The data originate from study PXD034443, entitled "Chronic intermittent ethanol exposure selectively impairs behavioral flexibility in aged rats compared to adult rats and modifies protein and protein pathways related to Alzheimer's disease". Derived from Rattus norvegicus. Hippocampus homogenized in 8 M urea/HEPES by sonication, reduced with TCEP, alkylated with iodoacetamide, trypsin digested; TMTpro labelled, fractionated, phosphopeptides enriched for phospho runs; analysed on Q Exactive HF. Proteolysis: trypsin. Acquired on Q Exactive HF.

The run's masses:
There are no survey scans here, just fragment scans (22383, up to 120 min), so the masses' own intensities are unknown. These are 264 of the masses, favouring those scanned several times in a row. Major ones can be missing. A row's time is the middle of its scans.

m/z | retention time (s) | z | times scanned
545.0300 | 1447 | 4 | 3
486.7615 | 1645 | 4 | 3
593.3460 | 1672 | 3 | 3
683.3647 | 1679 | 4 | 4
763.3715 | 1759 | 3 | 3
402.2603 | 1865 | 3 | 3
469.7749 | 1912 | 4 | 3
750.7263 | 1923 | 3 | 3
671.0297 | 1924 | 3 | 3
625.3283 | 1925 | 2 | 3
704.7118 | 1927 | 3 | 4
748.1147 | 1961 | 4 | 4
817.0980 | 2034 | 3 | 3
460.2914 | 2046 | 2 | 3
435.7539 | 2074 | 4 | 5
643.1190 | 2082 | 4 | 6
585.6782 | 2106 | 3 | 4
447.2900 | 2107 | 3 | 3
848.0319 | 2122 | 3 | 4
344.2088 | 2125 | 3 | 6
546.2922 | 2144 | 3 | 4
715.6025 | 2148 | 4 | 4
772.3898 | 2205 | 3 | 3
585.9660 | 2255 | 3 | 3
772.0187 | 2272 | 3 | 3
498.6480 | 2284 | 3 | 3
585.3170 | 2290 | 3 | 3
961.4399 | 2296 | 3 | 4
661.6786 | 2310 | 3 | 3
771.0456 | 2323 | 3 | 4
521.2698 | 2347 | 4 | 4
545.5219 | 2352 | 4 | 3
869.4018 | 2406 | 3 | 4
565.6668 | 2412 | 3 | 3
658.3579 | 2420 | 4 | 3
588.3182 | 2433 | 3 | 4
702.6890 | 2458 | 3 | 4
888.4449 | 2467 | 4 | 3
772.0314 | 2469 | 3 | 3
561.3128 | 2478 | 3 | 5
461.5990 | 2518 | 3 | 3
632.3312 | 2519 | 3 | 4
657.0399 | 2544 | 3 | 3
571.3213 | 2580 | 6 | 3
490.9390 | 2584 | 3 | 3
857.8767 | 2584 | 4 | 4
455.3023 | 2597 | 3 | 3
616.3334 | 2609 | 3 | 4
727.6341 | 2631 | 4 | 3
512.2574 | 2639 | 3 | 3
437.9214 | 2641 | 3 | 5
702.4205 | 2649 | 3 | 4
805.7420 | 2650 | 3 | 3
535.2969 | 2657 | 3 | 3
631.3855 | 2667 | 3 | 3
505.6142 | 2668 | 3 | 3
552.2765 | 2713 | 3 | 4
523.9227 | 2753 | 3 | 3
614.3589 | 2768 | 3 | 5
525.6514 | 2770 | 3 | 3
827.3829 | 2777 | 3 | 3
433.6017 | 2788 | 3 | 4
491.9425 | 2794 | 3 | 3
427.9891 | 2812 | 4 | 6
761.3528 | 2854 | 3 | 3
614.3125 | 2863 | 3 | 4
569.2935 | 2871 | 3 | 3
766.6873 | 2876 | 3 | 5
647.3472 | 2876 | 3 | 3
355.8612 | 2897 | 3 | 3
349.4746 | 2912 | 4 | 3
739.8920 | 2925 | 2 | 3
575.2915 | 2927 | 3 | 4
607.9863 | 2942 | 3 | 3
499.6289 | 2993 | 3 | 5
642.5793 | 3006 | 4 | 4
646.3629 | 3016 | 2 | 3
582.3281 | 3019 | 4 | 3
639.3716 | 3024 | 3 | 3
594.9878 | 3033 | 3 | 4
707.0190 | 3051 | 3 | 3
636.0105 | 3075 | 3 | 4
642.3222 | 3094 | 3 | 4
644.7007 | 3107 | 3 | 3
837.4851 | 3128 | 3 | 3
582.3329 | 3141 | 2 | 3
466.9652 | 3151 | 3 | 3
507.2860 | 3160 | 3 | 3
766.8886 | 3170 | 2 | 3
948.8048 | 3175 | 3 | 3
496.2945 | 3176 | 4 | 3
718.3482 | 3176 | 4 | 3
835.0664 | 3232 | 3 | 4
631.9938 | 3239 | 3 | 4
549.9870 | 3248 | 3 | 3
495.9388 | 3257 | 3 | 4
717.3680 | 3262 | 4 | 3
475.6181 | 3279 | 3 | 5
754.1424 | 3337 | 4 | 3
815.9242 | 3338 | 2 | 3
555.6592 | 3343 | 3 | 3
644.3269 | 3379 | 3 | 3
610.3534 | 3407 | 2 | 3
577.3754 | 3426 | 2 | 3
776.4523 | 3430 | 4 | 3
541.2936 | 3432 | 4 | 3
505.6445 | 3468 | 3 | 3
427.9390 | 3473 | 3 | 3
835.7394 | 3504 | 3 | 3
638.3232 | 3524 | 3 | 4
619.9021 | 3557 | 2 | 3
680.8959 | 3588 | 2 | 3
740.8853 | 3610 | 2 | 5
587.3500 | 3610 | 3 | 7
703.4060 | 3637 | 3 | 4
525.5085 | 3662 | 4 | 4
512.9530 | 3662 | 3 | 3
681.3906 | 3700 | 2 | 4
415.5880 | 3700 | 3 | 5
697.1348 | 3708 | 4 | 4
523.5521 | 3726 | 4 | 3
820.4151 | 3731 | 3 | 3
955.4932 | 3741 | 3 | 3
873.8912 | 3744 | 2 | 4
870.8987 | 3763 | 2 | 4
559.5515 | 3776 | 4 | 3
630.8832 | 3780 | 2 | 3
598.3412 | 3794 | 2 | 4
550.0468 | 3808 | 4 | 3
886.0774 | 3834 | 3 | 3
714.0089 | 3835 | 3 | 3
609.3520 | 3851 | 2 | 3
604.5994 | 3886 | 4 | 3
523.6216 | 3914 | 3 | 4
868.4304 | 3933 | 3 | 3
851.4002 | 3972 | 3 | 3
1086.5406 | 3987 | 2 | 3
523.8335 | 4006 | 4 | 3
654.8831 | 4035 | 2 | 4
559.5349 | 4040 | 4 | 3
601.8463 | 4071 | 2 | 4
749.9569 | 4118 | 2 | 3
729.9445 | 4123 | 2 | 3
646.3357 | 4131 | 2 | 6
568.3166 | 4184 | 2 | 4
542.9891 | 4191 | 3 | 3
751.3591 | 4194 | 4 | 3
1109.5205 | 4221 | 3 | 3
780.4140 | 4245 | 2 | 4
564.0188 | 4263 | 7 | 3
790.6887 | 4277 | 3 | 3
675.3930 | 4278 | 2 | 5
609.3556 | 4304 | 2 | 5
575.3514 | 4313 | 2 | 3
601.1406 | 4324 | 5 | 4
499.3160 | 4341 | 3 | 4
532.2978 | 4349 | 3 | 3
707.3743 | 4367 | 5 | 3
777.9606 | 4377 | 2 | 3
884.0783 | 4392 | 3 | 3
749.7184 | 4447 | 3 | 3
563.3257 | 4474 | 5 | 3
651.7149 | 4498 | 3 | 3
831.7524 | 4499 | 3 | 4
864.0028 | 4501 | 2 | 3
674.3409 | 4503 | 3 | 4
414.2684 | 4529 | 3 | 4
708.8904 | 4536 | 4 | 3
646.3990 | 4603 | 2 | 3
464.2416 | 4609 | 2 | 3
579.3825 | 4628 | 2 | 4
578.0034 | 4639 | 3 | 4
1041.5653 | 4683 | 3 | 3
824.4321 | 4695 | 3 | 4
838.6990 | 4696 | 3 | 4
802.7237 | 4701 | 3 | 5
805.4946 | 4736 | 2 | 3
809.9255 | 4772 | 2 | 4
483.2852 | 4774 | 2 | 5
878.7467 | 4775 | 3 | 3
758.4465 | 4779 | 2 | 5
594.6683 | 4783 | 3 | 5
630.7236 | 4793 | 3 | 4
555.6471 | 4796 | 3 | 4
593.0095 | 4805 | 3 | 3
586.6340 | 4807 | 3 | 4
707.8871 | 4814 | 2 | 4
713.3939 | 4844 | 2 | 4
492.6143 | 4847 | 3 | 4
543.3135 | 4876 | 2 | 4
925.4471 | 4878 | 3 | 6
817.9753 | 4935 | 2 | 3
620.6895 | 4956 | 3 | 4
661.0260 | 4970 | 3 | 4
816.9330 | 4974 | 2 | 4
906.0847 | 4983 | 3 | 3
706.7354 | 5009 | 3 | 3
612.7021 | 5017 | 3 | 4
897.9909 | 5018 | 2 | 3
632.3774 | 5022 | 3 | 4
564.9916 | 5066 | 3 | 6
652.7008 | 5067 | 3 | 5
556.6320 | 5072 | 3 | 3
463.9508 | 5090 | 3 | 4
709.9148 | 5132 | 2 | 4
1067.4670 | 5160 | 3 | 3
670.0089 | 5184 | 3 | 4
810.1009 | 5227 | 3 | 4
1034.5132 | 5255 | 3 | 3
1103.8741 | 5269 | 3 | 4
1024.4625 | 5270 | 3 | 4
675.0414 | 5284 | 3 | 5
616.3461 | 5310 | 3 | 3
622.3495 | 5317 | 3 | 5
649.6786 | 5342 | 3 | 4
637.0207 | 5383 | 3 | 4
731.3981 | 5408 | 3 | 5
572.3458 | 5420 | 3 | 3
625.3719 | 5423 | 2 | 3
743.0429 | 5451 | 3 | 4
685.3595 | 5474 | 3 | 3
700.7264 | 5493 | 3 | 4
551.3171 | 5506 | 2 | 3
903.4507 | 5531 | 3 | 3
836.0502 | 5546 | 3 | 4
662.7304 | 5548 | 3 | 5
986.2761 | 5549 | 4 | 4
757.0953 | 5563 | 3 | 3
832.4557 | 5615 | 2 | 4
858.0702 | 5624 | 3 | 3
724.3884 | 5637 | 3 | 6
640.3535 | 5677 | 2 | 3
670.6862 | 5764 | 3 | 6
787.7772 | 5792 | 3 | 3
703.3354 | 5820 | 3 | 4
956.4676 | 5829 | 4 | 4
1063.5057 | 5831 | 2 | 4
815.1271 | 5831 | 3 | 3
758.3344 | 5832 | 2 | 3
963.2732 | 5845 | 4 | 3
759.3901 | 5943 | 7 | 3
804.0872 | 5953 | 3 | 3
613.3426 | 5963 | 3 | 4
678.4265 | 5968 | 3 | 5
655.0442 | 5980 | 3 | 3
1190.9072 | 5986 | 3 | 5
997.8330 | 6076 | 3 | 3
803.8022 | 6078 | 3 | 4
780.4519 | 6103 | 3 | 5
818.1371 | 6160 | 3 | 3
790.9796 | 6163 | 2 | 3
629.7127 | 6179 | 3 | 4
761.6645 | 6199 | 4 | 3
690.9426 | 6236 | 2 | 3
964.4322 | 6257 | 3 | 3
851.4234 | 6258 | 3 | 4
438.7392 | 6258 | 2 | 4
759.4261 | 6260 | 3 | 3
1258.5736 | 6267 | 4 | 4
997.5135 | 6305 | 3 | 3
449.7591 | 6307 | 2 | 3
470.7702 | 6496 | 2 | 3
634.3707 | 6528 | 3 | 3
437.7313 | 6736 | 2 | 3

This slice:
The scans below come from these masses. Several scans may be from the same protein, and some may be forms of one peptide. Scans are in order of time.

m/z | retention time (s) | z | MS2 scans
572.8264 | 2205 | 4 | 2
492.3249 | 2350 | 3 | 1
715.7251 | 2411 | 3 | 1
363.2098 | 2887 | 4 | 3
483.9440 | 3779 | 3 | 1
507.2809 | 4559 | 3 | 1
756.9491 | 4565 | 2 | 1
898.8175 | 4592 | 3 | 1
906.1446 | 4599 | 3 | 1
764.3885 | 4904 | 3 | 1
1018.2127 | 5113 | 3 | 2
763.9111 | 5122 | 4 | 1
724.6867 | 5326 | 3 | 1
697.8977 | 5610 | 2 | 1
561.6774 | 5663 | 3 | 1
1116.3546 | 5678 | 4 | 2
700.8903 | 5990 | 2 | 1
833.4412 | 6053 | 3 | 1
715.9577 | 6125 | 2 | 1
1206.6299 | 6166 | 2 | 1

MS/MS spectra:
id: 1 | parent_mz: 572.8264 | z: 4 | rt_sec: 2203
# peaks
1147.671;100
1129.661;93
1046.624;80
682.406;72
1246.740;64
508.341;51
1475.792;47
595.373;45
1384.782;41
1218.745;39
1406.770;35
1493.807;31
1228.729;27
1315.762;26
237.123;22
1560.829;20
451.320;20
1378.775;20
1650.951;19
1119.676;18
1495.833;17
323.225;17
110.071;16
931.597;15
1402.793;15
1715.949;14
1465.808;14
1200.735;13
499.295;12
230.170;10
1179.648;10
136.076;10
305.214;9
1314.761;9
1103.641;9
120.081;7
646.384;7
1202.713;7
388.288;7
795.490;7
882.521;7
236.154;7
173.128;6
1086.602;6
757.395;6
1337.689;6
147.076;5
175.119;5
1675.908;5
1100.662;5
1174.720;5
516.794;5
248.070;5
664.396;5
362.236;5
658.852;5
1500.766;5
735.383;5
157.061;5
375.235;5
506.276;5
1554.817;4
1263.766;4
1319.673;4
Labelled peaks: 110.071 (imm. H); 248.070 (int C(+57.02)S); 305.214 (tag ion); 362.236 (b1+); 451.320 (y1+); 499.295 (b2+); 508.341 (y2+); 595.373 (y3+); 664.396 (y4-H2O+); 682.406 (y4+); 795.490 (y5+); 882.521 (y6+); 931.597 (b3+); 1046.624 (b4+); 1119.676 (a5+); 1129.661 (b5-H2O+); 1147.671 (b5+); 1218.745 (a6+); 1228.729 (b6-H2O+); 1246.740 (b6+); 1378.775 (a7+); 1406.770 (b7+); 1465.808 (a8+); 1475.792 (b8-H2O+); 1493.807 (b8+); 1675.908 (b10-H2O+)
Ranking:
1. (+304.21)-GHK(+304.21)DTVC(+57.02)SLSSGK(+304.21), probability 99%
From: Phospholipase A-2-activating protein (Plaa, P54319)

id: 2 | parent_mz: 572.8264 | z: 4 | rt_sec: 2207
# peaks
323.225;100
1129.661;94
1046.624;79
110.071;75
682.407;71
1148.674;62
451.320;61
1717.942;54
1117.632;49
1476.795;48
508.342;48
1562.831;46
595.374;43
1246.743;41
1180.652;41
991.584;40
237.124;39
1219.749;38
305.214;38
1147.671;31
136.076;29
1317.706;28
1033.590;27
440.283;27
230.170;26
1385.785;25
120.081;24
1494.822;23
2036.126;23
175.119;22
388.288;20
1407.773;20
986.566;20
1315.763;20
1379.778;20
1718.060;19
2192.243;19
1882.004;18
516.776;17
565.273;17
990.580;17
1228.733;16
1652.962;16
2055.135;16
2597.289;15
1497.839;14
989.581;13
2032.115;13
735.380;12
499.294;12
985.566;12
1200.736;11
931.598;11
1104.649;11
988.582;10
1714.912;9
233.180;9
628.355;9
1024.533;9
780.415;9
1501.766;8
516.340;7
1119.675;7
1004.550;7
The same precursor as scan 1 and at about the same time. Recurring here: that scan's b3+, b4+, b5+, b6+, y1+, y2+, y3+ and y4+.
Labelled peaks: 110.071 (imm. H); 305.214 (tag ion); 451.320 (y1+); 499.294 (b2+); 508.342 (y2+); 595.374 (y3+); 682.407 (y4+); 931.598 (b3+); 1024.533 (y7-H2O+); 1046.624 (b4+); 1119.675 (a5+); 1129.661 (b5-H2O+); 1147.671 (b5+); 1228.733 (b6-H2O+); 1246.743 (b6+)
Ranking:
1. (+304.21)-GHK(+304.21)DTVC(+57.02)SLSSGK(+304.21), probability 99%
From: Phospholipase A-2-activating protein (Plaa, P54319)

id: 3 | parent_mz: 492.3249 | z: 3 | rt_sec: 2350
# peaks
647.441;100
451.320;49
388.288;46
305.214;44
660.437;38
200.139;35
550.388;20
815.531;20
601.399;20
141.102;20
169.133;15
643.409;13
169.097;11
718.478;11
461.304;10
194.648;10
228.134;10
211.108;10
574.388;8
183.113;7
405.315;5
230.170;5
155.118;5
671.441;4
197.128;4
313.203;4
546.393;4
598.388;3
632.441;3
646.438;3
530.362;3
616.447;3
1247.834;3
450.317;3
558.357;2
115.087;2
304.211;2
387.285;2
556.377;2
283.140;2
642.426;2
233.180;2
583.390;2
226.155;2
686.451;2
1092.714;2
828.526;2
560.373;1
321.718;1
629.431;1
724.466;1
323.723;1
Labelled peaks: 141.102 (int PA-CO); 169.097 (int PA); 169.133 (int PV-CO); 197.128 (int PV); 200.139 (a2+); 211.108 (b2-NH3+); 228.134 (b2+); 305.214 (tag ion); 321.718 (b3-H2O++); 451.320 (y1+); 530.362 (int K(+304.21)P); 546.393 (int LK(+304.21)); 550.388 (y2+); 601.399 (int K(+304.21)PA); 629.431 (y3-H2O+); 632.441 (a3+); 642.426 (b3-H2O+); 643.409 (b3-NH3+); 647.441 (y3+); 660.437 (b3+); 718.478 (y4+); 815.531 (y5+); 828.526 (b5+); 1247.834 (y6+)
Ranking:
1. NLK(+304.21)PAPVK(+304.21), probability 99%
From: Alpha-1-macroglobulin (A1m, Q63041)

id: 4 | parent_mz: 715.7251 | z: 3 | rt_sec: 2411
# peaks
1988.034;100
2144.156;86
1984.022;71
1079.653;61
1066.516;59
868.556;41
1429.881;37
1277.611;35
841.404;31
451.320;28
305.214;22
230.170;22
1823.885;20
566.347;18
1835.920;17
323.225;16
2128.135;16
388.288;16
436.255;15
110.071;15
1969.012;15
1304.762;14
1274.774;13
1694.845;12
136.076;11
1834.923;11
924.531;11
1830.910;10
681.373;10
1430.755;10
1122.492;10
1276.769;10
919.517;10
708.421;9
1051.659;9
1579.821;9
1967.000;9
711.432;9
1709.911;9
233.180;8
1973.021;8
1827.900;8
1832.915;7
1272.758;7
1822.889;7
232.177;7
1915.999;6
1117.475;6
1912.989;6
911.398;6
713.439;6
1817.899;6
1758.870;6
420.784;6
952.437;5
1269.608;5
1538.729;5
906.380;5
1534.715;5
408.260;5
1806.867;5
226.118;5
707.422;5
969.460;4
Labelled peaks: 305.214 (tag ion); 408.260 (a1+); 436.255 (b1+); 451.320 (y1+); 566.347 (y2+); 681.373 (y3+); 841.404 (y4+); 868.556 (b2+); 952.437 (y5-NH3+); 969.460 (y5+); 1051.659 (a4+); 1066.516 (y6+); 1079.653 (b4+); 1276.769 (a6+); 1277.611 (y8+); 1304.762 (b6+); 1579.821 (b8+); 1694.845 (b9+); 1709.911 (y9+)
Ranking:
1. (+304.21)-MK(+304.21)PNPQC(+57.02)DDK(+304.21), probability 99%
From: Ubiquitin-like modifier-activating enzyme 5 (Uba5, Q5M7A4)

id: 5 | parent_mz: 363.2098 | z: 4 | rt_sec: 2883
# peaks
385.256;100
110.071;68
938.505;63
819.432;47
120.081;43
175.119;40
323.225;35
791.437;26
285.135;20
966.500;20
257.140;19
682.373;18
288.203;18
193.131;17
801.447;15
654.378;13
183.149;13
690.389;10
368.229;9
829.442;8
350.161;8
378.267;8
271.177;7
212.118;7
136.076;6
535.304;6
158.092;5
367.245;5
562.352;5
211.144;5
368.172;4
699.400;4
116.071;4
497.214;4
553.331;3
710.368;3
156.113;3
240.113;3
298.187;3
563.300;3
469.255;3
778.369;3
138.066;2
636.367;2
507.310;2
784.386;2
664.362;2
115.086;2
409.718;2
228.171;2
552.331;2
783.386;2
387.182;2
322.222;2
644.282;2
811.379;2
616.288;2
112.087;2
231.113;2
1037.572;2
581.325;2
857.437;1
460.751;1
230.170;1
Labelled peaks: 110.071 (imm. H); 112.087 (imm. R-NH3); 120.081 (imm. F); 158.092 (y1-NH3+); 175.119 (y1+); 183.149 (int PL-CO); 193.131 (y3++); 211.144 (int PL); 271.177 (y2-NH3+); 288.203 (y2+); 367.245 (y3-H2O+); 368.229 (y3-NH3+); 385.256 (y3+); 690.389 (b3+); 791.437 (a4+); 819.432 (b4+); 938.505 (a5+); 966.500 (b5+)
Ranking:
1. (+304.21)-HFTEFVPLR, probability 99%
From: V-type proton ATPase catalytic subunit A (Atp6v1a, A0A1W2Q641)

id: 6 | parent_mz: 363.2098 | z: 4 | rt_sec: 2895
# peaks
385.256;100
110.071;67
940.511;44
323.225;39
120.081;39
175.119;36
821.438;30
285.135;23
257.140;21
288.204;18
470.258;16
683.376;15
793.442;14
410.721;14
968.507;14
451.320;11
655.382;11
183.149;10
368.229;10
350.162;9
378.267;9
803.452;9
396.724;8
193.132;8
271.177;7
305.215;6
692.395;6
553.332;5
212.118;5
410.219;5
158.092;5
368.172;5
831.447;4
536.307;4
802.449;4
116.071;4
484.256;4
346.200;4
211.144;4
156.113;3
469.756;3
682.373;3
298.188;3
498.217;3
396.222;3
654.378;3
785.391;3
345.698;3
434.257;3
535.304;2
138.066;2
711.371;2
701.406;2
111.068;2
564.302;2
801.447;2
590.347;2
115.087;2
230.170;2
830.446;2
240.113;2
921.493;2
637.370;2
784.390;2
Same precursor as scan 5 and at about the same time. The peaks in common include that scan's y1+, y2+, y3+ and y3++.
Labelled peaks: 110.071 (imm. H); 120.081 (imm. F); 158.092 (y1-NH3+); 175.119 (y1+); 183.149 (int PL-CO); 193.132 (y3++); 211.144 (int PL); 271.177 (y2-NH3+); 288.204 (y2+); 305.215 (tag ion); 345.698 (b3++); 368.229 (y3-NH3+); 385.256 (y3+); 410.219 (b4++)
Ranking:
1. (+304.21)-HFTEFVPLR, probability 95%
From: V-type proton ATPase catalytic subunit A (Atp6v1a, A0A1W2Q641)

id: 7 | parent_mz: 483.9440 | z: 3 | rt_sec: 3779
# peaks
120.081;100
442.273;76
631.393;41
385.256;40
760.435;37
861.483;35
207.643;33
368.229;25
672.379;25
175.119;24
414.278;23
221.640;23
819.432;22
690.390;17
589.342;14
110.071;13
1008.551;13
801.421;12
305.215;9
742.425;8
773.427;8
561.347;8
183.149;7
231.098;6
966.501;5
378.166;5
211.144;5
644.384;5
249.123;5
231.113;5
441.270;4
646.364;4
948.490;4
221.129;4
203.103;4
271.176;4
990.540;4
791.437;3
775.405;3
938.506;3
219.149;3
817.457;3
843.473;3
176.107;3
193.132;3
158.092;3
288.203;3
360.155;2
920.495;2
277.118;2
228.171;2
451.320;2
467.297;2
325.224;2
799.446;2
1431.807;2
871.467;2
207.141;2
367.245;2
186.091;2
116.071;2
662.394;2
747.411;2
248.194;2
Same neutral mass as scan 5, at another charge, but 15 min later. Recurring here: scan 5's b3+, b4+, b5+, y1+, y2+, y3+ and y3++.
Labelled peaks: 110.071 (imm. H); 120.081 (imm. F); 158.092 (y1-NH3+); 175.119 (y1+); 183.149 (int PL-CO); 193.132 (y3++); 203.103 (int TE-CO); 211.144 (int PL); 221.129 (int FT-CO); 221.640 (b1++); 231.098 (int TE); 231.113 (int FT-H2O); 249.123 (int FT); 271.176 (y2-NH3+); 277.118 (int EF); 288.203 (y2+); 305.215 (tag ion); 360.155 (int FTE-H2O); 367.245 (y3-H2O+); 368.229 (y3-NH3+); 378.166 (int FTE); 385.256 (y3+); 414.278 (a1+); 442.273 (b1+); 467.297 (y4-NH3+); 561.347 (a2+); 589.342 (b2+); 631.393 (y5+); 662.394 (a3+); 672.379 (b3-H2O+); 690.390 (b3+); 742.425 (y6-H2O+); 760.435 (y6+); 791.437 (a4+); 801.421 (b4-H2O+); 819.432 (b4+); 843.473 (y7-H2O+); 861.483 (y7+); 938.506 (a5+); 948.490 (b5-H2O+); 966.501 (b5+); 990.540 (y8-H2O+); 1008.551 (y8+)
Ranking:
1. (+304.21)-HFTEFVPLR, probability 99%
From: V-type proton ATPase catalytic subunit A (Atp6v1a, A0A1W2Q641)

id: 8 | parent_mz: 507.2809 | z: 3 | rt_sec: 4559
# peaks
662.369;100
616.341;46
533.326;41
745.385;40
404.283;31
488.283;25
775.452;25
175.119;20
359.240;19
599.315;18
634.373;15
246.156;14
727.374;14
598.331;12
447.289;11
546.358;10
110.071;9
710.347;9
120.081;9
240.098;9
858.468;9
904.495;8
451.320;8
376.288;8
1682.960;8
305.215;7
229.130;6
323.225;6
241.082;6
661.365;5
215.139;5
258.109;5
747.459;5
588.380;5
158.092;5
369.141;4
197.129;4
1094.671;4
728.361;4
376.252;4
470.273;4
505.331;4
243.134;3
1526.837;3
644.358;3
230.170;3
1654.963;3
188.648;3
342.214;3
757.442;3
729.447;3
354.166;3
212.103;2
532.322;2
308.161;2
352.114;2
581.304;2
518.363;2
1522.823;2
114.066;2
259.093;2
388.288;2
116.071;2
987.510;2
Labelled peaks: 158.092 (y1-NH3+); 175.119 (y1+); 215.139 (int EL-CO); 229.130 (y2-NH3+); 240.098 (int EQ-H2O); 241.082 (int EE-H2O); 243.134 (int EL); 246.156 (y2+); 258.109 (int EQ); 259.093 (int EE); 305.215 (tag ion); 342.214 (y3-NH3+); 359.240 (y3+); 376.288 (a1+); 404.283 (b1+); 470.273 (y4-H2O+); 488.283 (y4+); 505.331 (a2+); 533.326 (b2+); 598.331 (y5-H2O+); 599.315 (y5-NH3+); 616.341 (y5+); 634.373 (a3+); 644.358 (b3-H2O+); 662.369 (b3+); 727.374 (y6-H2O+); 728.361 (y6-NH3+); 745.385 (y6+); 747.459 (a4+); 757.442 (b4-H2O+); 775.452 (b4+); 858.468 (y7+); 904.495 (b5+); 987.510 (y8+)
Ranking:
1. (+304.21)-VEELEQELAR, probability 99%
From: Ubiquitin-like modifier-activating enzyme 5 (Uba5, Q5M7A4)

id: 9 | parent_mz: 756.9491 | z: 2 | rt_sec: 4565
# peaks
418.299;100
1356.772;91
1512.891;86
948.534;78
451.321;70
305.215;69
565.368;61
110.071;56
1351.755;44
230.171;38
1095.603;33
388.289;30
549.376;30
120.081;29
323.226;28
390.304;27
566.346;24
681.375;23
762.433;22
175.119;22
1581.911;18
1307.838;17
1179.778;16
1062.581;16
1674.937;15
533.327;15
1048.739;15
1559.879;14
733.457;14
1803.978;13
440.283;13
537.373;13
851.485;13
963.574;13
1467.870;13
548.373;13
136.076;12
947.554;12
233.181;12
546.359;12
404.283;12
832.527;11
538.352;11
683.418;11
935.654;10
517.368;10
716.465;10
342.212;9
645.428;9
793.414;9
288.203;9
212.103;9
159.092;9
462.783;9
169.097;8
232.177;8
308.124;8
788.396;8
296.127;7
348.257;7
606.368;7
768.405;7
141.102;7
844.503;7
Labelled peaks: 120.081 (imm. F); 305.215 (tag ion); 390.304 (a1+); 418.299 (b1+); 451.321 (y1+); 537.373 (a2+); 565.368 (b2+); 566.346 (y2+); 681.375 (y3+); 733.457 (b4+); 762.433 (y4-H2O+); 832.527 (b5+); 851.485 (y5+); 947.554 (b6+); 948.534 (y6+); 1062.581 (b7+); 1095.603 (y7+); 1512.891 (p+)
Ranking:
1. (+304.21)-LFPAVDDK(+304.21), probability 99%
From: WD repeat-containing protein 19 (Wdr19, F1LV01)

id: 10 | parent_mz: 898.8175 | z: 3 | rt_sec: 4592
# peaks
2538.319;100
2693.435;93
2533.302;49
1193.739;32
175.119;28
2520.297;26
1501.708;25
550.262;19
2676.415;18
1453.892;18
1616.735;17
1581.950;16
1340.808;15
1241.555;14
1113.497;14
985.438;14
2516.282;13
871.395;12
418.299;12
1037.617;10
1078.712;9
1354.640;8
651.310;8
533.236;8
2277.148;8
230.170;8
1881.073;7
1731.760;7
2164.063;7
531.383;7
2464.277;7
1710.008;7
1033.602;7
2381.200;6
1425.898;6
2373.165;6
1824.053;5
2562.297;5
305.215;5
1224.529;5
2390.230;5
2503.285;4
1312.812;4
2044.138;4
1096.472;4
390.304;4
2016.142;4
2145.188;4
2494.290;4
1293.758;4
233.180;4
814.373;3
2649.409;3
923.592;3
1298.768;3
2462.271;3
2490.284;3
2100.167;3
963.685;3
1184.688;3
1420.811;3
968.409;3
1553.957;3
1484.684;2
Labelled peaks: 175.119 (y1+); 305.215 (tag ion); 390.304 (a1+); 418.299 (b1+); 531.383 (b2+); 533.236 (y4-NH3+); 550.262 (y4+); 651.310 (y5+); 814.373 (y6+); 871.395 (y7+); 963.685 (b3+); 968.409 (y8-NH3+); 985.438 (y8+); 1078.712 (b4+); 1096.472 (y9-NH3+); 1113.497 (y9+); 1193.739 (b5+); 1224.529 (y10-NH3+); 1241.555 (y10+); 1312.812 (a6+); 1340.808 (b6+); 1354.640 (y11+); 1425.898 (a7+); 1453.892 (b7+); 1484.684 (y12-NH3+); 1501.708 (y12+); 1553.957 (a8+); 1581.950 (b8+); 1616.735 (y13+); 1710.008 (b9+); 1731.760 (y14+); 1824.053 (b10+); 1881.073 (b11+); 2016.142 (a12+); 2044.138 (b12+); 2145.188 (b13+); 2164.063 (y15+); 2277.148 (y16+); 2503.285 (b16-NH3+)
Ranking:
1. (+304.21)-LIK(+304.21)DDFLQQNGYTPYDR, probability 99%
From: V-type proton ATPase catalytic subunit A (Atp6v1a, A0A1W2Q641)

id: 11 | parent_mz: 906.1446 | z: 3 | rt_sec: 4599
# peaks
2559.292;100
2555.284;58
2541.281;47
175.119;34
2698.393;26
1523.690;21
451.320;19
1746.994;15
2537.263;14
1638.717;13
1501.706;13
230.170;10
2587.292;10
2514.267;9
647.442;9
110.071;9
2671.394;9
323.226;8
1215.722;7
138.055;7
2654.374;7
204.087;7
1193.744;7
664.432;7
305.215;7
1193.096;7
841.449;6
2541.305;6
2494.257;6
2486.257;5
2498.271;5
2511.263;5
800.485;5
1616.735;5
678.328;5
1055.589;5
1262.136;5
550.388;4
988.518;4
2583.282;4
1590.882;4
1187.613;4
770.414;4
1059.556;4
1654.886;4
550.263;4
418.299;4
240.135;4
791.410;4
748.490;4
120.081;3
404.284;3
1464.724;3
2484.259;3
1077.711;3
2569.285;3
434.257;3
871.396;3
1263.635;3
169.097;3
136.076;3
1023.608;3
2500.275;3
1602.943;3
Labelled peaks: 110.071 (imm. H); 120.081 (imm. F); 136.076 (imm. Y); 305.215 (tag ion); 434.257 (b1+); 451.320 (y1+); 550.388 (y2+); 647.442 (y3+); 748.490 (y4+); 770.414 (b5+); 841.449 (b6+); 988.518 (b7+); 1023.608 (y6+); 1059.556 (b8+); 1187.613 (b9+); 1464.724 (b11+)
Ranking:
1. (+304.21)-EGAAHAFAQYNLDQFTPVK(+304.21) selected as M+1, probability 90%

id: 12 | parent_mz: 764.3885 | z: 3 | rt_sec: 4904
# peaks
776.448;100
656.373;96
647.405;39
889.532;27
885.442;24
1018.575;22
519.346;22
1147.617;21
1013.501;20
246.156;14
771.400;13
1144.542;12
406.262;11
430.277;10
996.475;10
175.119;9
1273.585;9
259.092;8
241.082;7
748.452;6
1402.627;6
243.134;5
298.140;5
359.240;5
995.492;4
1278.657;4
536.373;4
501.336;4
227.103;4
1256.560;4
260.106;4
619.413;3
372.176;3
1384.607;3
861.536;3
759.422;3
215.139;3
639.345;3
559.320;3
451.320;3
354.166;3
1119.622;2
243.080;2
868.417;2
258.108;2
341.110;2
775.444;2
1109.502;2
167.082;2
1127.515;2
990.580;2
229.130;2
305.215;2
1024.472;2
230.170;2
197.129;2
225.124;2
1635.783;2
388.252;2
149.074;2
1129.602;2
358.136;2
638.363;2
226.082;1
Labelled peaks: 175.119 (y1+); 215.139 (int EL-CO); 225.124 (int EL-H2O); 227.103 (int PE); 229.130 (y2-NH3+); 241.082 (int EE-H2O); 243.134 (int EL); 246.156 (y2+); 258.108 (int QE); 259.092 (int EE); 260.106 (int MQ); 298.140 (int PEA); 305.215 (tag ion); 354.166 (int ELE-H2O); 358.136 (int QND); 359.240 (y3+); 372.176 (int ELE); 406.262 (b1+); 430.277 (y4+); 501.336 (b2-H2O+); 519.346 (b2+); 559.320 (y5+); 619.413 (a3+); 638.363 (y6-H2O+); 639.345 (y6-NH3+); 647.405 (b3+); 656.373 (y6+); 748.452 (a4+); 759.422 (b4-NH3+); 771.400 (y7+); 776.448 (b4+); 861.536 (a5+); 868.417 (y8-NH3+); 885.442 (y8+); 889.532 (b5+); 990.580 (a6+); 995.492 (y9-H2O+); 996.475 (y9-NH3+); 1013.501 (y9+); 1018.575 (b6+); 1119.622 (a7+); 1127.515 (y10-NH3+); 1129.602 (b7-H2O+); 1144.542 (y10+); 1147.617 (b7+); 1256.560 (y11-NH3+); 1273.585 (y11+); 1278.657 (b8+); 1384.607 (y12-H2O+); 1402.627 (y12+); 1635.783 (b11+)
Ranking:
1. (+304.21)-TLQELEEMQNDPEAIAR, probability 99%
From: Vacuolar protein sorting 37C (Yeast) (Predicted) (Vps37c, M0R461)

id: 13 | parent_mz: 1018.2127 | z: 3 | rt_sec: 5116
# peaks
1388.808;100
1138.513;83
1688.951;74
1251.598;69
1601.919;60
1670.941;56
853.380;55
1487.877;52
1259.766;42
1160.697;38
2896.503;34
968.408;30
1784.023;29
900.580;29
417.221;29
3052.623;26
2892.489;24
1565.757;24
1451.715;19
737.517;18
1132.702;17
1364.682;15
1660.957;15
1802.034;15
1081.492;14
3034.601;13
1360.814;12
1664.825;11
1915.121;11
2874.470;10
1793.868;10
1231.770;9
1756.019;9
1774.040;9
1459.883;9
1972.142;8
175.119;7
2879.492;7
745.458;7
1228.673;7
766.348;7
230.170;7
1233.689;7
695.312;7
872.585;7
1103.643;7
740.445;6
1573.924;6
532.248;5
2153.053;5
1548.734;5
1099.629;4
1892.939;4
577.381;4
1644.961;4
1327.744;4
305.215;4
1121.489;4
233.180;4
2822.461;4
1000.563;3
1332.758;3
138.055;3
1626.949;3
Labelled peaks: 175.119 (y1+); 305.215 (tag ion); 417.221 (y3+); 532.248 (y4+); 695.312 (y5+); 737.517 (b1+); 766.348 (y6+); 853.380 (y7+); 872.585 (a2+); 900.580 (b2+); 968.408 (y8+); 1081.492 (y9+); 1121.489 (y10-NH3+); 1132.702 (a4+); 1138.513 (y10+); 1160.697 (b4+); 1231.770 (a5+); 1251.598 (y11+); 1259.766 (b5+); 1360.814 (a6+); 1364.682 (y12+); 1388.808 (b6+); 1451.715 (y13+); 1459.883 (a7+); 1487.877 (b7+); 1548.734 (y14-NH3+); 1565.757 (y14+); 1573.924 (a8+); 1601.919 (b8+); 1660.957 (a9+); 1664.825 (y15+); 1670.941 (b9-H2O+); 1688.951 (b9+); 1774.040 (a10+); 1784.023 (b10-H2O+); 1793.868 (y16+); 1802.034 (b10+); 1892.939 (y17+); 1915.121 (b11+); 1972.142 (b12+); 2153.053 (y19+); 3052.623 (p+)
Ranking:
1. (+304.21)-K(+304.21)YPYVEVNSILGIDSAYDQNR, probability 99%
From: UDP-glucose:glycoprotein glucosyltransferase 1 (Uggt1, Q9JLA3)

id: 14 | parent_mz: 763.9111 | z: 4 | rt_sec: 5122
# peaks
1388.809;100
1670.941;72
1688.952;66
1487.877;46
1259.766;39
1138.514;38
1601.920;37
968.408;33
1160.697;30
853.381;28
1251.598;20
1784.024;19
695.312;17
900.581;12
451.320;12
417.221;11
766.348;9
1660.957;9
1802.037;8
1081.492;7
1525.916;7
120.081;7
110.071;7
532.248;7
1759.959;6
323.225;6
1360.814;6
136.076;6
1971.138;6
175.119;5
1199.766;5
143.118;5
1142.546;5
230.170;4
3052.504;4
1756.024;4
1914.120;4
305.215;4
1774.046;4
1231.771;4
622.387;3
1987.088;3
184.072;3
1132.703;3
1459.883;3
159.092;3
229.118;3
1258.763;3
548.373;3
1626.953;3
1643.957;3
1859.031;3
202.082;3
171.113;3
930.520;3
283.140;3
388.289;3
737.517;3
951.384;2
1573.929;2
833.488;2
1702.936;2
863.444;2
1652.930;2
The same neutral mass as scan 13, at another charge and at about the same time. Recurring here: that scan's y4+, y5+, y6+, y7+, y8+, y9+, y10+ and y11+.
Labelled peaks: 136.076 (imm. Y); 143.118 (int LG-CO); 171.113 (int LG); 175.119 (y1+); 184.072 (int NS-H2O); 202.082 (int NS); 229.118 (int VE); 305.215 (tag ion); 417.221 (y3+); 532.248 (y4+); 695.312 (y5+); 737.517 (b1+); 766.348 (y6+); 853.381 (y7+); 900.581 (b2+); 951.384 (y8-NH3+); 968.408 (y8+); 1081.492 (y9+); 1132.703 (a4+); 1138.514 (y10+); 1160.697 (b4+); 1231.771 (a5+); 1251.598 (y11+); 1259.766 (b5+); 1360.814 (a6+); 1388.809 (b6+); 1459.883 (a7+); 1487.877 (b7+); 1573.929 (a8+); 1601.920 (b8+); 1660.957 (a9+); 1670.941 (b9-H2O+); 1688.952 (b9+); 1774.046 (a10+); 1784.024 (b10-H2O+); 1802.037 (b10+)
Ranking:
1. (+304.21)-K(+304.21)YPYVEVNSILGIDSAYDQNR, probability 99%
From: UDP-glucose:glycoprotein glucosyltransferase 1 (Uggt1, Q9JLA3)

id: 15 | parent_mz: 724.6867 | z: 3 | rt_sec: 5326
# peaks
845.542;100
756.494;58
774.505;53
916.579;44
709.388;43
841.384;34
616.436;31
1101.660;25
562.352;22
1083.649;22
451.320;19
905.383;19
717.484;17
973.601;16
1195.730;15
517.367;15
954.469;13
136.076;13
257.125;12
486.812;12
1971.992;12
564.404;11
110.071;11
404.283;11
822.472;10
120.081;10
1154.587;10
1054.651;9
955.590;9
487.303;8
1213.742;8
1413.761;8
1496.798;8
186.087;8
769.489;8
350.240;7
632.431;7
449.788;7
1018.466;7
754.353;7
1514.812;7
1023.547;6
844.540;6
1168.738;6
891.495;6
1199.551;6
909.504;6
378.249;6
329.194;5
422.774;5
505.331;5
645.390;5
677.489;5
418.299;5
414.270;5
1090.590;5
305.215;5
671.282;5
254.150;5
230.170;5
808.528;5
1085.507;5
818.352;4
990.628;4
Labelled peaks: 120.081 (imm. F); 136.076 (imm. Y); 305.215 (tag ion); 329.194 (y3-CH4SO+); 505.331 (b2+); 562.352 (b3+); 645.390 (b4-CH4SO+); 671.282 (y5+); 709.388 (b4+); 754.353 (y6-CH4SO+); 818.352 (y6+); 822.472 (b5+); 841.384 (y7-CH4SO+); 891.495 (b6-H2O+); 905.383 (y7+); 909.504 (b6+); 954.469 (y8-CH4SO+); 1018.466 (y8+); 1023.547 (b7+); 1085.507 (y9-CH4SO+); 1090.590 (b8-CH4SO+); 1154.587 (b8+); 1199.551 (y10-CH4SO+)
Ranking:
1. (+304.21)-TVGM(+15.99)LSNMISFYDM(+15.99)AR, probability 98%
From: V-type proton ATPase catalytic subunit A (Atp6v1a, A0A1W2Q641)

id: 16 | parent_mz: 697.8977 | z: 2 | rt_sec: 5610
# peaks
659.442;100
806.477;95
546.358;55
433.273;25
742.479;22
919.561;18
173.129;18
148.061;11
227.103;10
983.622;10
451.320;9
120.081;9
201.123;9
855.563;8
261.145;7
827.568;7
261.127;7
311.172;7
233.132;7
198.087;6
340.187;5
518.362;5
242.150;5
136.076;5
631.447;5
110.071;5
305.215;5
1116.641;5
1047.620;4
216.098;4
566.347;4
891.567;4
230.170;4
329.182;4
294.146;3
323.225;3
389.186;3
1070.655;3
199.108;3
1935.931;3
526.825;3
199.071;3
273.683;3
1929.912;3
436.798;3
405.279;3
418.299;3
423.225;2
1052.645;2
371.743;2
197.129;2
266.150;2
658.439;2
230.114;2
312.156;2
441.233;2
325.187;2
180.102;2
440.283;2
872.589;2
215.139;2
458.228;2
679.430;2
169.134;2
Labelled peaks: 148.061 (y1+); 173.129 (int SL-CO); 198.087 (int QS-H2O); 201.123 (int SL); 216.098 (int QS); 233.132 (int LM(+15.99)-CO); 242.150 (int LQ); 261.127 (int LM(+15.99)); 261.145 (y2+); 305.215 (tag ion); 311.172 (int LQS-H2O); 329.182 (int LQS); 389.186 (int M(+15.99)LQ); 405.279 (a1+); 433.273 (b1+); 458.228 (y4-H2O+); 518.362 (a2+); 546.358 (b2+); 631.447 (a3+); 659.442 (b3+); 742.479 (b4-CH4SO+); 806.477 (b4+); 855.563 (b5-CH4SO+); 891.567 (a5+); 919.561 (b5+); 983.622 (b6-CH4SO+); 1047.620 (b6+); 1070.655 (b7-CH4SO+); 1116.641 (b7-H2O+)
Ranking:
1. (+304.21)-QLLM(+15.99)LQSLE, probability 99%
From: AP-2 complex subunit sigma (Ap2s1, P62744)

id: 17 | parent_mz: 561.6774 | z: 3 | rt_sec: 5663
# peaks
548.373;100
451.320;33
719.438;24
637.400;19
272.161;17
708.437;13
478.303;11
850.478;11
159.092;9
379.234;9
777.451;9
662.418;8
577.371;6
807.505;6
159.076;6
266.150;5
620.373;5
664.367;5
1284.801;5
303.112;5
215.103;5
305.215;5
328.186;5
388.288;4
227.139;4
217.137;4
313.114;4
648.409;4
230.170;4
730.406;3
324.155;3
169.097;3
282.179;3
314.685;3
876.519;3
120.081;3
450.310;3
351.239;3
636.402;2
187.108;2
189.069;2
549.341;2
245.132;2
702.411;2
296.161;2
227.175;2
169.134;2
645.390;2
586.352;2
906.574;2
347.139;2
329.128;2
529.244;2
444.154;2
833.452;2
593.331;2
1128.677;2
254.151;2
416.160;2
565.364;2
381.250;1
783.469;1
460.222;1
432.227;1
Labelled peaks: 159.092 (imm. W); 187.108 (a2+); 215.103 (b2+); 266.150 (int APP); 282.179 (int LAP); 305.215 (tag ion); 328.186 (b3+); 379.234 (int LAPP); 381.250 (int PALV); 451.320 (y1+); 478.303 (int PPALV); 577.371 (int PPALVV); 593.331 (b6+); 620.373 (y2-NH3+); 637.400 (y2+); 664.367 (b7+); 708.437 (y3+); 777.451 (b8+); 783.469 (y12-H2O++); 807.505 (y4+); 876.519 (b9+); 906.574 (y5+); 1284.801 (y9+)
Ranking:
1. VDLAPPALVVAWK(+304.21), probability 99%
From: Guanine nucleotide-binding protein-like 1 (Gnl1, Q6MG06)

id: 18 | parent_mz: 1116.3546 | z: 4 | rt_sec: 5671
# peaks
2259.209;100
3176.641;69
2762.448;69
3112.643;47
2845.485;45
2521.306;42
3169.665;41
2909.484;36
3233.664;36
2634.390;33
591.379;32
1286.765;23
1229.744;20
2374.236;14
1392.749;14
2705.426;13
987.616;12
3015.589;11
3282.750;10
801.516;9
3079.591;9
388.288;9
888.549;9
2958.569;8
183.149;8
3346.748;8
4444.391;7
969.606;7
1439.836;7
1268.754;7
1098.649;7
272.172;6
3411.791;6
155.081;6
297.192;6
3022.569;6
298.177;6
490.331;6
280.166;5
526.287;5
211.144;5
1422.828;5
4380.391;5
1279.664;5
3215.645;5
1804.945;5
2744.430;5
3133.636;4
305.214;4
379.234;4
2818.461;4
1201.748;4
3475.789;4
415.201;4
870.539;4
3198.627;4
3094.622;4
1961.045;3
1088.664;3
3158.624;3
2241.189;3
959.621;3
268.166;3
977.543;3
Labelled peaks: 155.081 (int GP); 183.149 (int PL-CO); 211.144 (int PL); 268.166 (int LGP); 272.172 (y2+); 280.166 (int PLS-H2O); 298.177 (int PLS); 305.214 (tag ion); 415.201 (int PGIM(+15.99)); 490.331 (int GK(+304.21)); 526.287 (int PLSVE); 591.379 (b3+); 801.516 (b5+); 870.539 (b6-H2O+); 888.549 (b6+); 959.621 (a7+); 969.606 (b7-H2O+); 977.543 (y8+); 987.616 (b7+); 1098.649 (b8-H2O+); 1201.748 (a9+); 1229.744 (b9+); 1268.754 (b10-H2O+); 1279.664 (y11+); 1286.765 (b10+); 1392.749 (y12+); 1422.828 (b12-H2O+); 1804.945 (y16+); 1961.045 (y17+); 2241.189 (y20-H2O+); 2259.209 (y20+); 2374.236 (y21+); 2521.306 (y22+); 2634.390 (y23+); 2705.426 (y24+); 2744.430 (y25-H2O+); 2762.448 (y25+); 2845.485 (y26-CH4SO+); 2909.484 (y26+); 2958.569 (y27-CH4SO+); 3015.589 (y28-CH4SO+); 3022.569 (y27+); 3079.591 (y28+); 3112.643 (y29-CH4SO+); 3158.624 (y29-H2O+); 3169.665 (y30-CH4SO+); 3176.641 (y29+); 3215.645 (y30-H2O+); 3233.664 (y30+); 3282.750 (y31-CH4SO+); 3346.748 (y31+); 3411.791 (y32-CH4SO+); 3475.789 (y32+)
Ranking:
1. TGK(+304.21)PLSVELGPGIM(+15.99)GAIFDGIQRPLSDISSQTQSIYIPR, probability 60%
2. TGK(+304.21)PLSVELGP(+15.99)GIMGAIFDGIQRPLSDISSQTQSIYIPR, probability 40%
From: V-type proton ATPase catalytic subunit A (Atp6v1a, A0A1W2Q641)

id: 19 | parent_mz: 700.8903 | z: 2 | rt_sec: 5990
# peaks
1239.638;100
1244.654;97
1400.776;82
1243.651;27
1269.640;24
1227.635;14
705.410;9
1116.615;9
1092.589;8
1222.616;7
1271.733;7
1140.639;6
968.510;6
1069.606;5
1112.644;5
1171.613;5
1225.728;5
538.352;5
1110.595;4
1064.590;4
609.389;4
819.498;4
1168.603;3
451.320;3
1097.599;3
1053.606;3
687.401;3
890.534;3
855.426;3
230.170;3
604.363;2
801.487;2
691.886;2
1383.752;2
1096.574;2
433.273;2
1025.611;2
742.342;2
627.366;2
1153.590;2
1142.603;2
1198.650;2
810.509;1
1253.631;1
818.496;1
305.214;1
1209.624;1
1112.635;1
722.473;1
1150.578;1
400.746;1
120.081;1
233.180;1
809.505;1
Labelled peaks: no assignments
Ranking: not identified

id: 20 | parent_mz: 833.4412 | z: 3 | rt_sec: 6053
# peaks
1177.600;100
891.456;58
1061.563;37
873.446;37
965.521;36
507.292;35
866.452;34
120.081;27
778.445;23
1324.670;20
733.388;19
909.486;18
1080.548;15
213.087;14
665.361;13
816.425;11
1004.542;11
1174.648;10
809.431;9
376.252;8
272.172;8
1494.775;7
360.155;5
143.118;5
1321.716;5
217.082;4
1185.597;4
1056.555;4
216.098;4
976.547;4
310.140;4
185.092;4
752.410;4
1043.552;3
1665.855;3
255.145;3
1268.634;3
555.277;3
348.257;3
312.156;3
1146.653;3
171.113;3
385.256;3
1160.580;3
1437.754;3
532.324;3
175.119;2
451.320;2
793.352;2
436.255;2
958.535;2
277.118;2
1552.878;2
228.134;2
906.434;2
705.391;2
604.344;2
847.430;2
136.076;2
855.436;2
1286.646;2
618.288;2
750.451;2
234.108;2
Labelled peaks: 120.081 (imm. F); 136.076 (imm. Y); 143.118 (int GI-CO); 171.113 (int GI); 175.119 (y1+); 185.092 (int PD-CO); 213.087 (int PD); 228.134 (int GIG); 255.145 (y2-NH3+); 272.172 (y2+); 312.156 (int PDV); 348.257 (a1+); 360.155 (int FPD); 376.252 (b1+); 385.256 (y3+); 507.292 (b2+); 532.324 (y4+); 555.277 (int PETGIG); 604.344 (b3+); 705.391 (a4+); 733.388 (b4+); 752.410 (y6+); 809.431 (y7+); 816.425 (b5-H2O+); 866.452 (y8+); 873.446 (b6-H2O+); 891.456 (b6+); 965.521 (y9+); 976.547 (a7+); 1004.542 (b7+); 1043.552 (b8-H2O+); 1061.563 (b8+); 1080.548 (y10+); 1146.653 (a9+); 1160.580 (y11-NH3+); 1174.648 (b9+); 1177.600 (y11+); 1321.716 (b10+); 1324.670 (y12+); 1437.754 (y13+); 1494.775 (y14+)
Ranking:
1. (+304.21)-AMPETGIGLFPDVGGGYFLPR, probability 99%
From: 3-hydroxyisobutyryl-CoA hydrolase, mitochondrial (Hibch, Q5XIE6)

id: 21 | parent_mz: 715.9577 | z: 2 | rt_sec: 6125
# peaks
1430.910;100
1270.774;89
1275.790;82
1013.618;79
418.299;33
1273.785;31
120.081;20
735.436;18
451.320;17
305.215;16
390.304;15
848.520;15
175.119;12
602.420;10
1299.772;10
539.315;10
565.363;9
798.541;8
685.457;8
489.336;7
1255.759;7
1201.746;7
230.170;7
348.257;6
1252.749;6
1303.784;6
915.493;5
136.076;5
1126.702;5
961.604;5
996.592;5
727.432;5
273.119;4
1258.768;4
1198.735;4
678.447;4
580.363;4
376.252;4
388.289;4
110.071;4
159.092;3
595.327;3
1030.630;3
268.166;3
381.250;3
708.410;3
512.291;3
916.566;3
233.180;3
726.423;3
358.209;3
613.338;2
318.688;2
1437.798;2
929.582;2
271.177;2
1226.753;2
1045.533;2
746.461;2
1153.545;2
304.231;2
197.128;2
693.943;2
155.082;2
Labelled peaks: 175.119 (y1+); 268.166 (int PGL); 271.177 (y2-NH3+); 305.215 (tag ion); 381.250 (int PGLL); 390.304 (a1+); 418.299 (b1+); 512.291 (int PGLLM); 613.338 (int PGLLMT); 685.457 (b4+); 746.461 (y6+); 798.541 (b5+); 916.566 (y8+); 929.582 (b6+); 996.592 (y9-NH3+); 1013.618 (y9+); 1030.630 (b7+); 1430.910 (p+)
Ranking:
1. (+304.21)-LPGLLMTIIR, probability 99%
From: Coatomer subunit beta (Copb1, P23514)

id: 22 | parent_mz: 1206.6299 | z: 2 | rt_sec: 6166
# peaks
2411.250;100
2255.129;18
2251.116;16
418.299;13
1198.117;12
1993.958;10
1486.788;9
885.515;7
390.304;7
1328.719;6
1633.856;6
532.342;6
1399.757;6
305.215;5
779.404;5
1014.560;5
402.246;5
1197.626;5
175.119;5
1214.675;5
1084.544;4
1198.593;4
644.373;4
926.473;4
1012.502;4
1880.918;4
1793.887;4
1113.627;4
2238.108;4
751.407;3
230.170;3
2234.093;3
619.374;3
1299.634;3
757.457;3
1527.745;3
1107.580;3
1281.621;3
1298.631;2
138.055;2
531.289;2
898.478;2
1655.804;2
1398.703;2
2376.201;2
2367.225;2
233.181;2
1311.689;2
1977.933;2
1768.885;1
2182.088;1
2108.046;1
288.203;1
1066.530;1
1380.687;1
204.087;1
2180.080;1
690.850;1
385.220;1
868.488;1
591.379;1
Labelled peaks: 175.119 (y1+); 288.203 (y2+); 305.215 (tag ion); 385.220 (y3-NH3+); 390.304 (a1+); 402.246 (y3+); 418.299 (b1+); 531.289 (y4+); 532.342 (b2+); 591.379 (a3+); 619.374 (b3+); 644.373 (y5+); 751.407 (a4+); 757.457 (y6+); 779.404 (b4+); 868.488 (y7-NH3+); 885.515 (y7+); 898.478 (a5+); 926.473 (b5+); 1014.560 (y8+); 1066.530 (b7-H2O+); 1084.544 (b7+); 1113.627 (y9+); 1197.626 (p-H2O++); 1198.117 (p-NH3++); 1198.593 (b8+); 1214.675 (y10+); 1281.621 (b9-H2O+); 1299.634 (b9+); 1311.689 (y11-NH3+); 1328.719 (y11+); 1380.687 (b10-H2O+); 1398.703 (b10+); 1399.757 (y12+); 1486.788 (y13+); 1527.745 (b11+); 1633.856 (y14+); 1655.804 (b12+); 1768.885 (b13+); 1793.887 (y15+); 1880.918 (y16+); 1977.933 (y17-NH3+); 2108.046 (b16-NH3+)
Ranking:
1. (+304.21)-INSC(+57.02)FSANTVEQILENLR, probability 99%
From: 3-hydroxyisobutyryl-CoA hydrolase, mitochondrial (Hibch, Q5XIE6)

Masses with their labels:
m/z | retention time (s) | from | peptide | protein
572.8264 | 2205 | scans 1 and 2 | (+304.21)-GHK(+304.21)DTVC(+57.02)SLSSGK(+304.21) | Plaa
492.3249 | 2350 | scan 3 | NLK(+304.21)PAPVK(+304.21) | A1m
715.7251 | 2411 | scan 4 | (+304.21)-MK(+304.21)PNPQC(+57.02)DDK(+304.21) | Uba5
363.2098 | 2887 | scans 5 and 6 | (+304.21)-HFTEFVPLR | Atp6v1a
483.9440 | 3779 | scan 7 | (+304.21)-HFTEFVPLR | Atp6v1a
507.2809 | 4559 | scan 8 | (+304.21)-VEELEQELAR | Uba5
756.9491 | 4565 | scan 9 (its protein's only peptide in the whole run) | (+304.21)-LFPAVDDK(+304.21) | Wdr19 (rests on one peptide)
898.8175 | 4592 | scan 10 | (+304.21)-LIK(+304.21)DDFLQQNGYTPYDR | Atp6v1a
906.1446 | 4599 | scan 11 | (+304.21)-EGAAHAFAQYNLDQFTPVK(+304.21) selected as M+1 | -
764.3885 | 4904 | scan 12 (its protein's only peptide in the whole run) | (+304.21)-TLQELEEMQNDPEAIAR | Vps37c (rests on one peptide)
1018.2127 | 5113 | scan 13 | (+304.21)-K(+304.21)YPYVEVNSILGIDSAYDQNR | Uggt1
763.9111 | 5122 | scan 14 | (+304.21)-K(+304.21)YPYVEVNSILGIDSAYDQNR | Uggt1
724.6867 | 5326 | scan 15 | (+304.21)-TVGM(+15.99)LSNMISFYDM(+15.99)AR | Atp6v1a
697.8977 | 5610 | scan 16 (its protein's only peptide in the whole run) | (+304.21)-QLLM(+15.99)LQSLE | Ap2s1 (rests on one peptide)
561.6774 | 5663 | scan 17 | VDLAPPALVVAWK(+304.21) | Gnl1
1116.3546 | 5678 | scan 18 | TGK(+304.21)PLSVELGPGIM(+15.99)GAIFDGIQRPLSDISSQTQSIYIPR (site uncertain) | Atp6v1a
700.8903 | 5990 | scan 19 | no label | -
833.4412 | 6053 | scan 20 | (+304.21)-AMPETGIGLFPDVGGGYFLPR | Hibch
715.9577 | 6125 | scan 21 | (+304.21)-LPGLLMTIIR | Copb1
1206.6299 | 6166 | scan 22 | (+304.21)-INSC(+57.02)FSANTVEQILENLR | Hibch

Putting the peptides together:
- Scans 4 and 8: 2 peptides of Ubiquitin-like modifier-activating enzyme 5 (Uba5, Q5M7A4). These scans cover residues 12-21 and 295-304 of its 403 residues.
- Scans 5, 6, 7, 10, 15 and 18: 4 peptides of V-type proton ATPase catalytic subunit A (Atp6v1a, A0A1W2Q641). These scans cover residues 128-166, 514-522, 560-576 and 583-598 of its 663 residues.
- Scans 20 and 22: 2 peptides of 3-hydroxyisobutyryl-CoA hydrolase, mitochondrial (Hibch, Q5XIE6). These scans cover residues 165-185 and 267-284 of its 385 residues.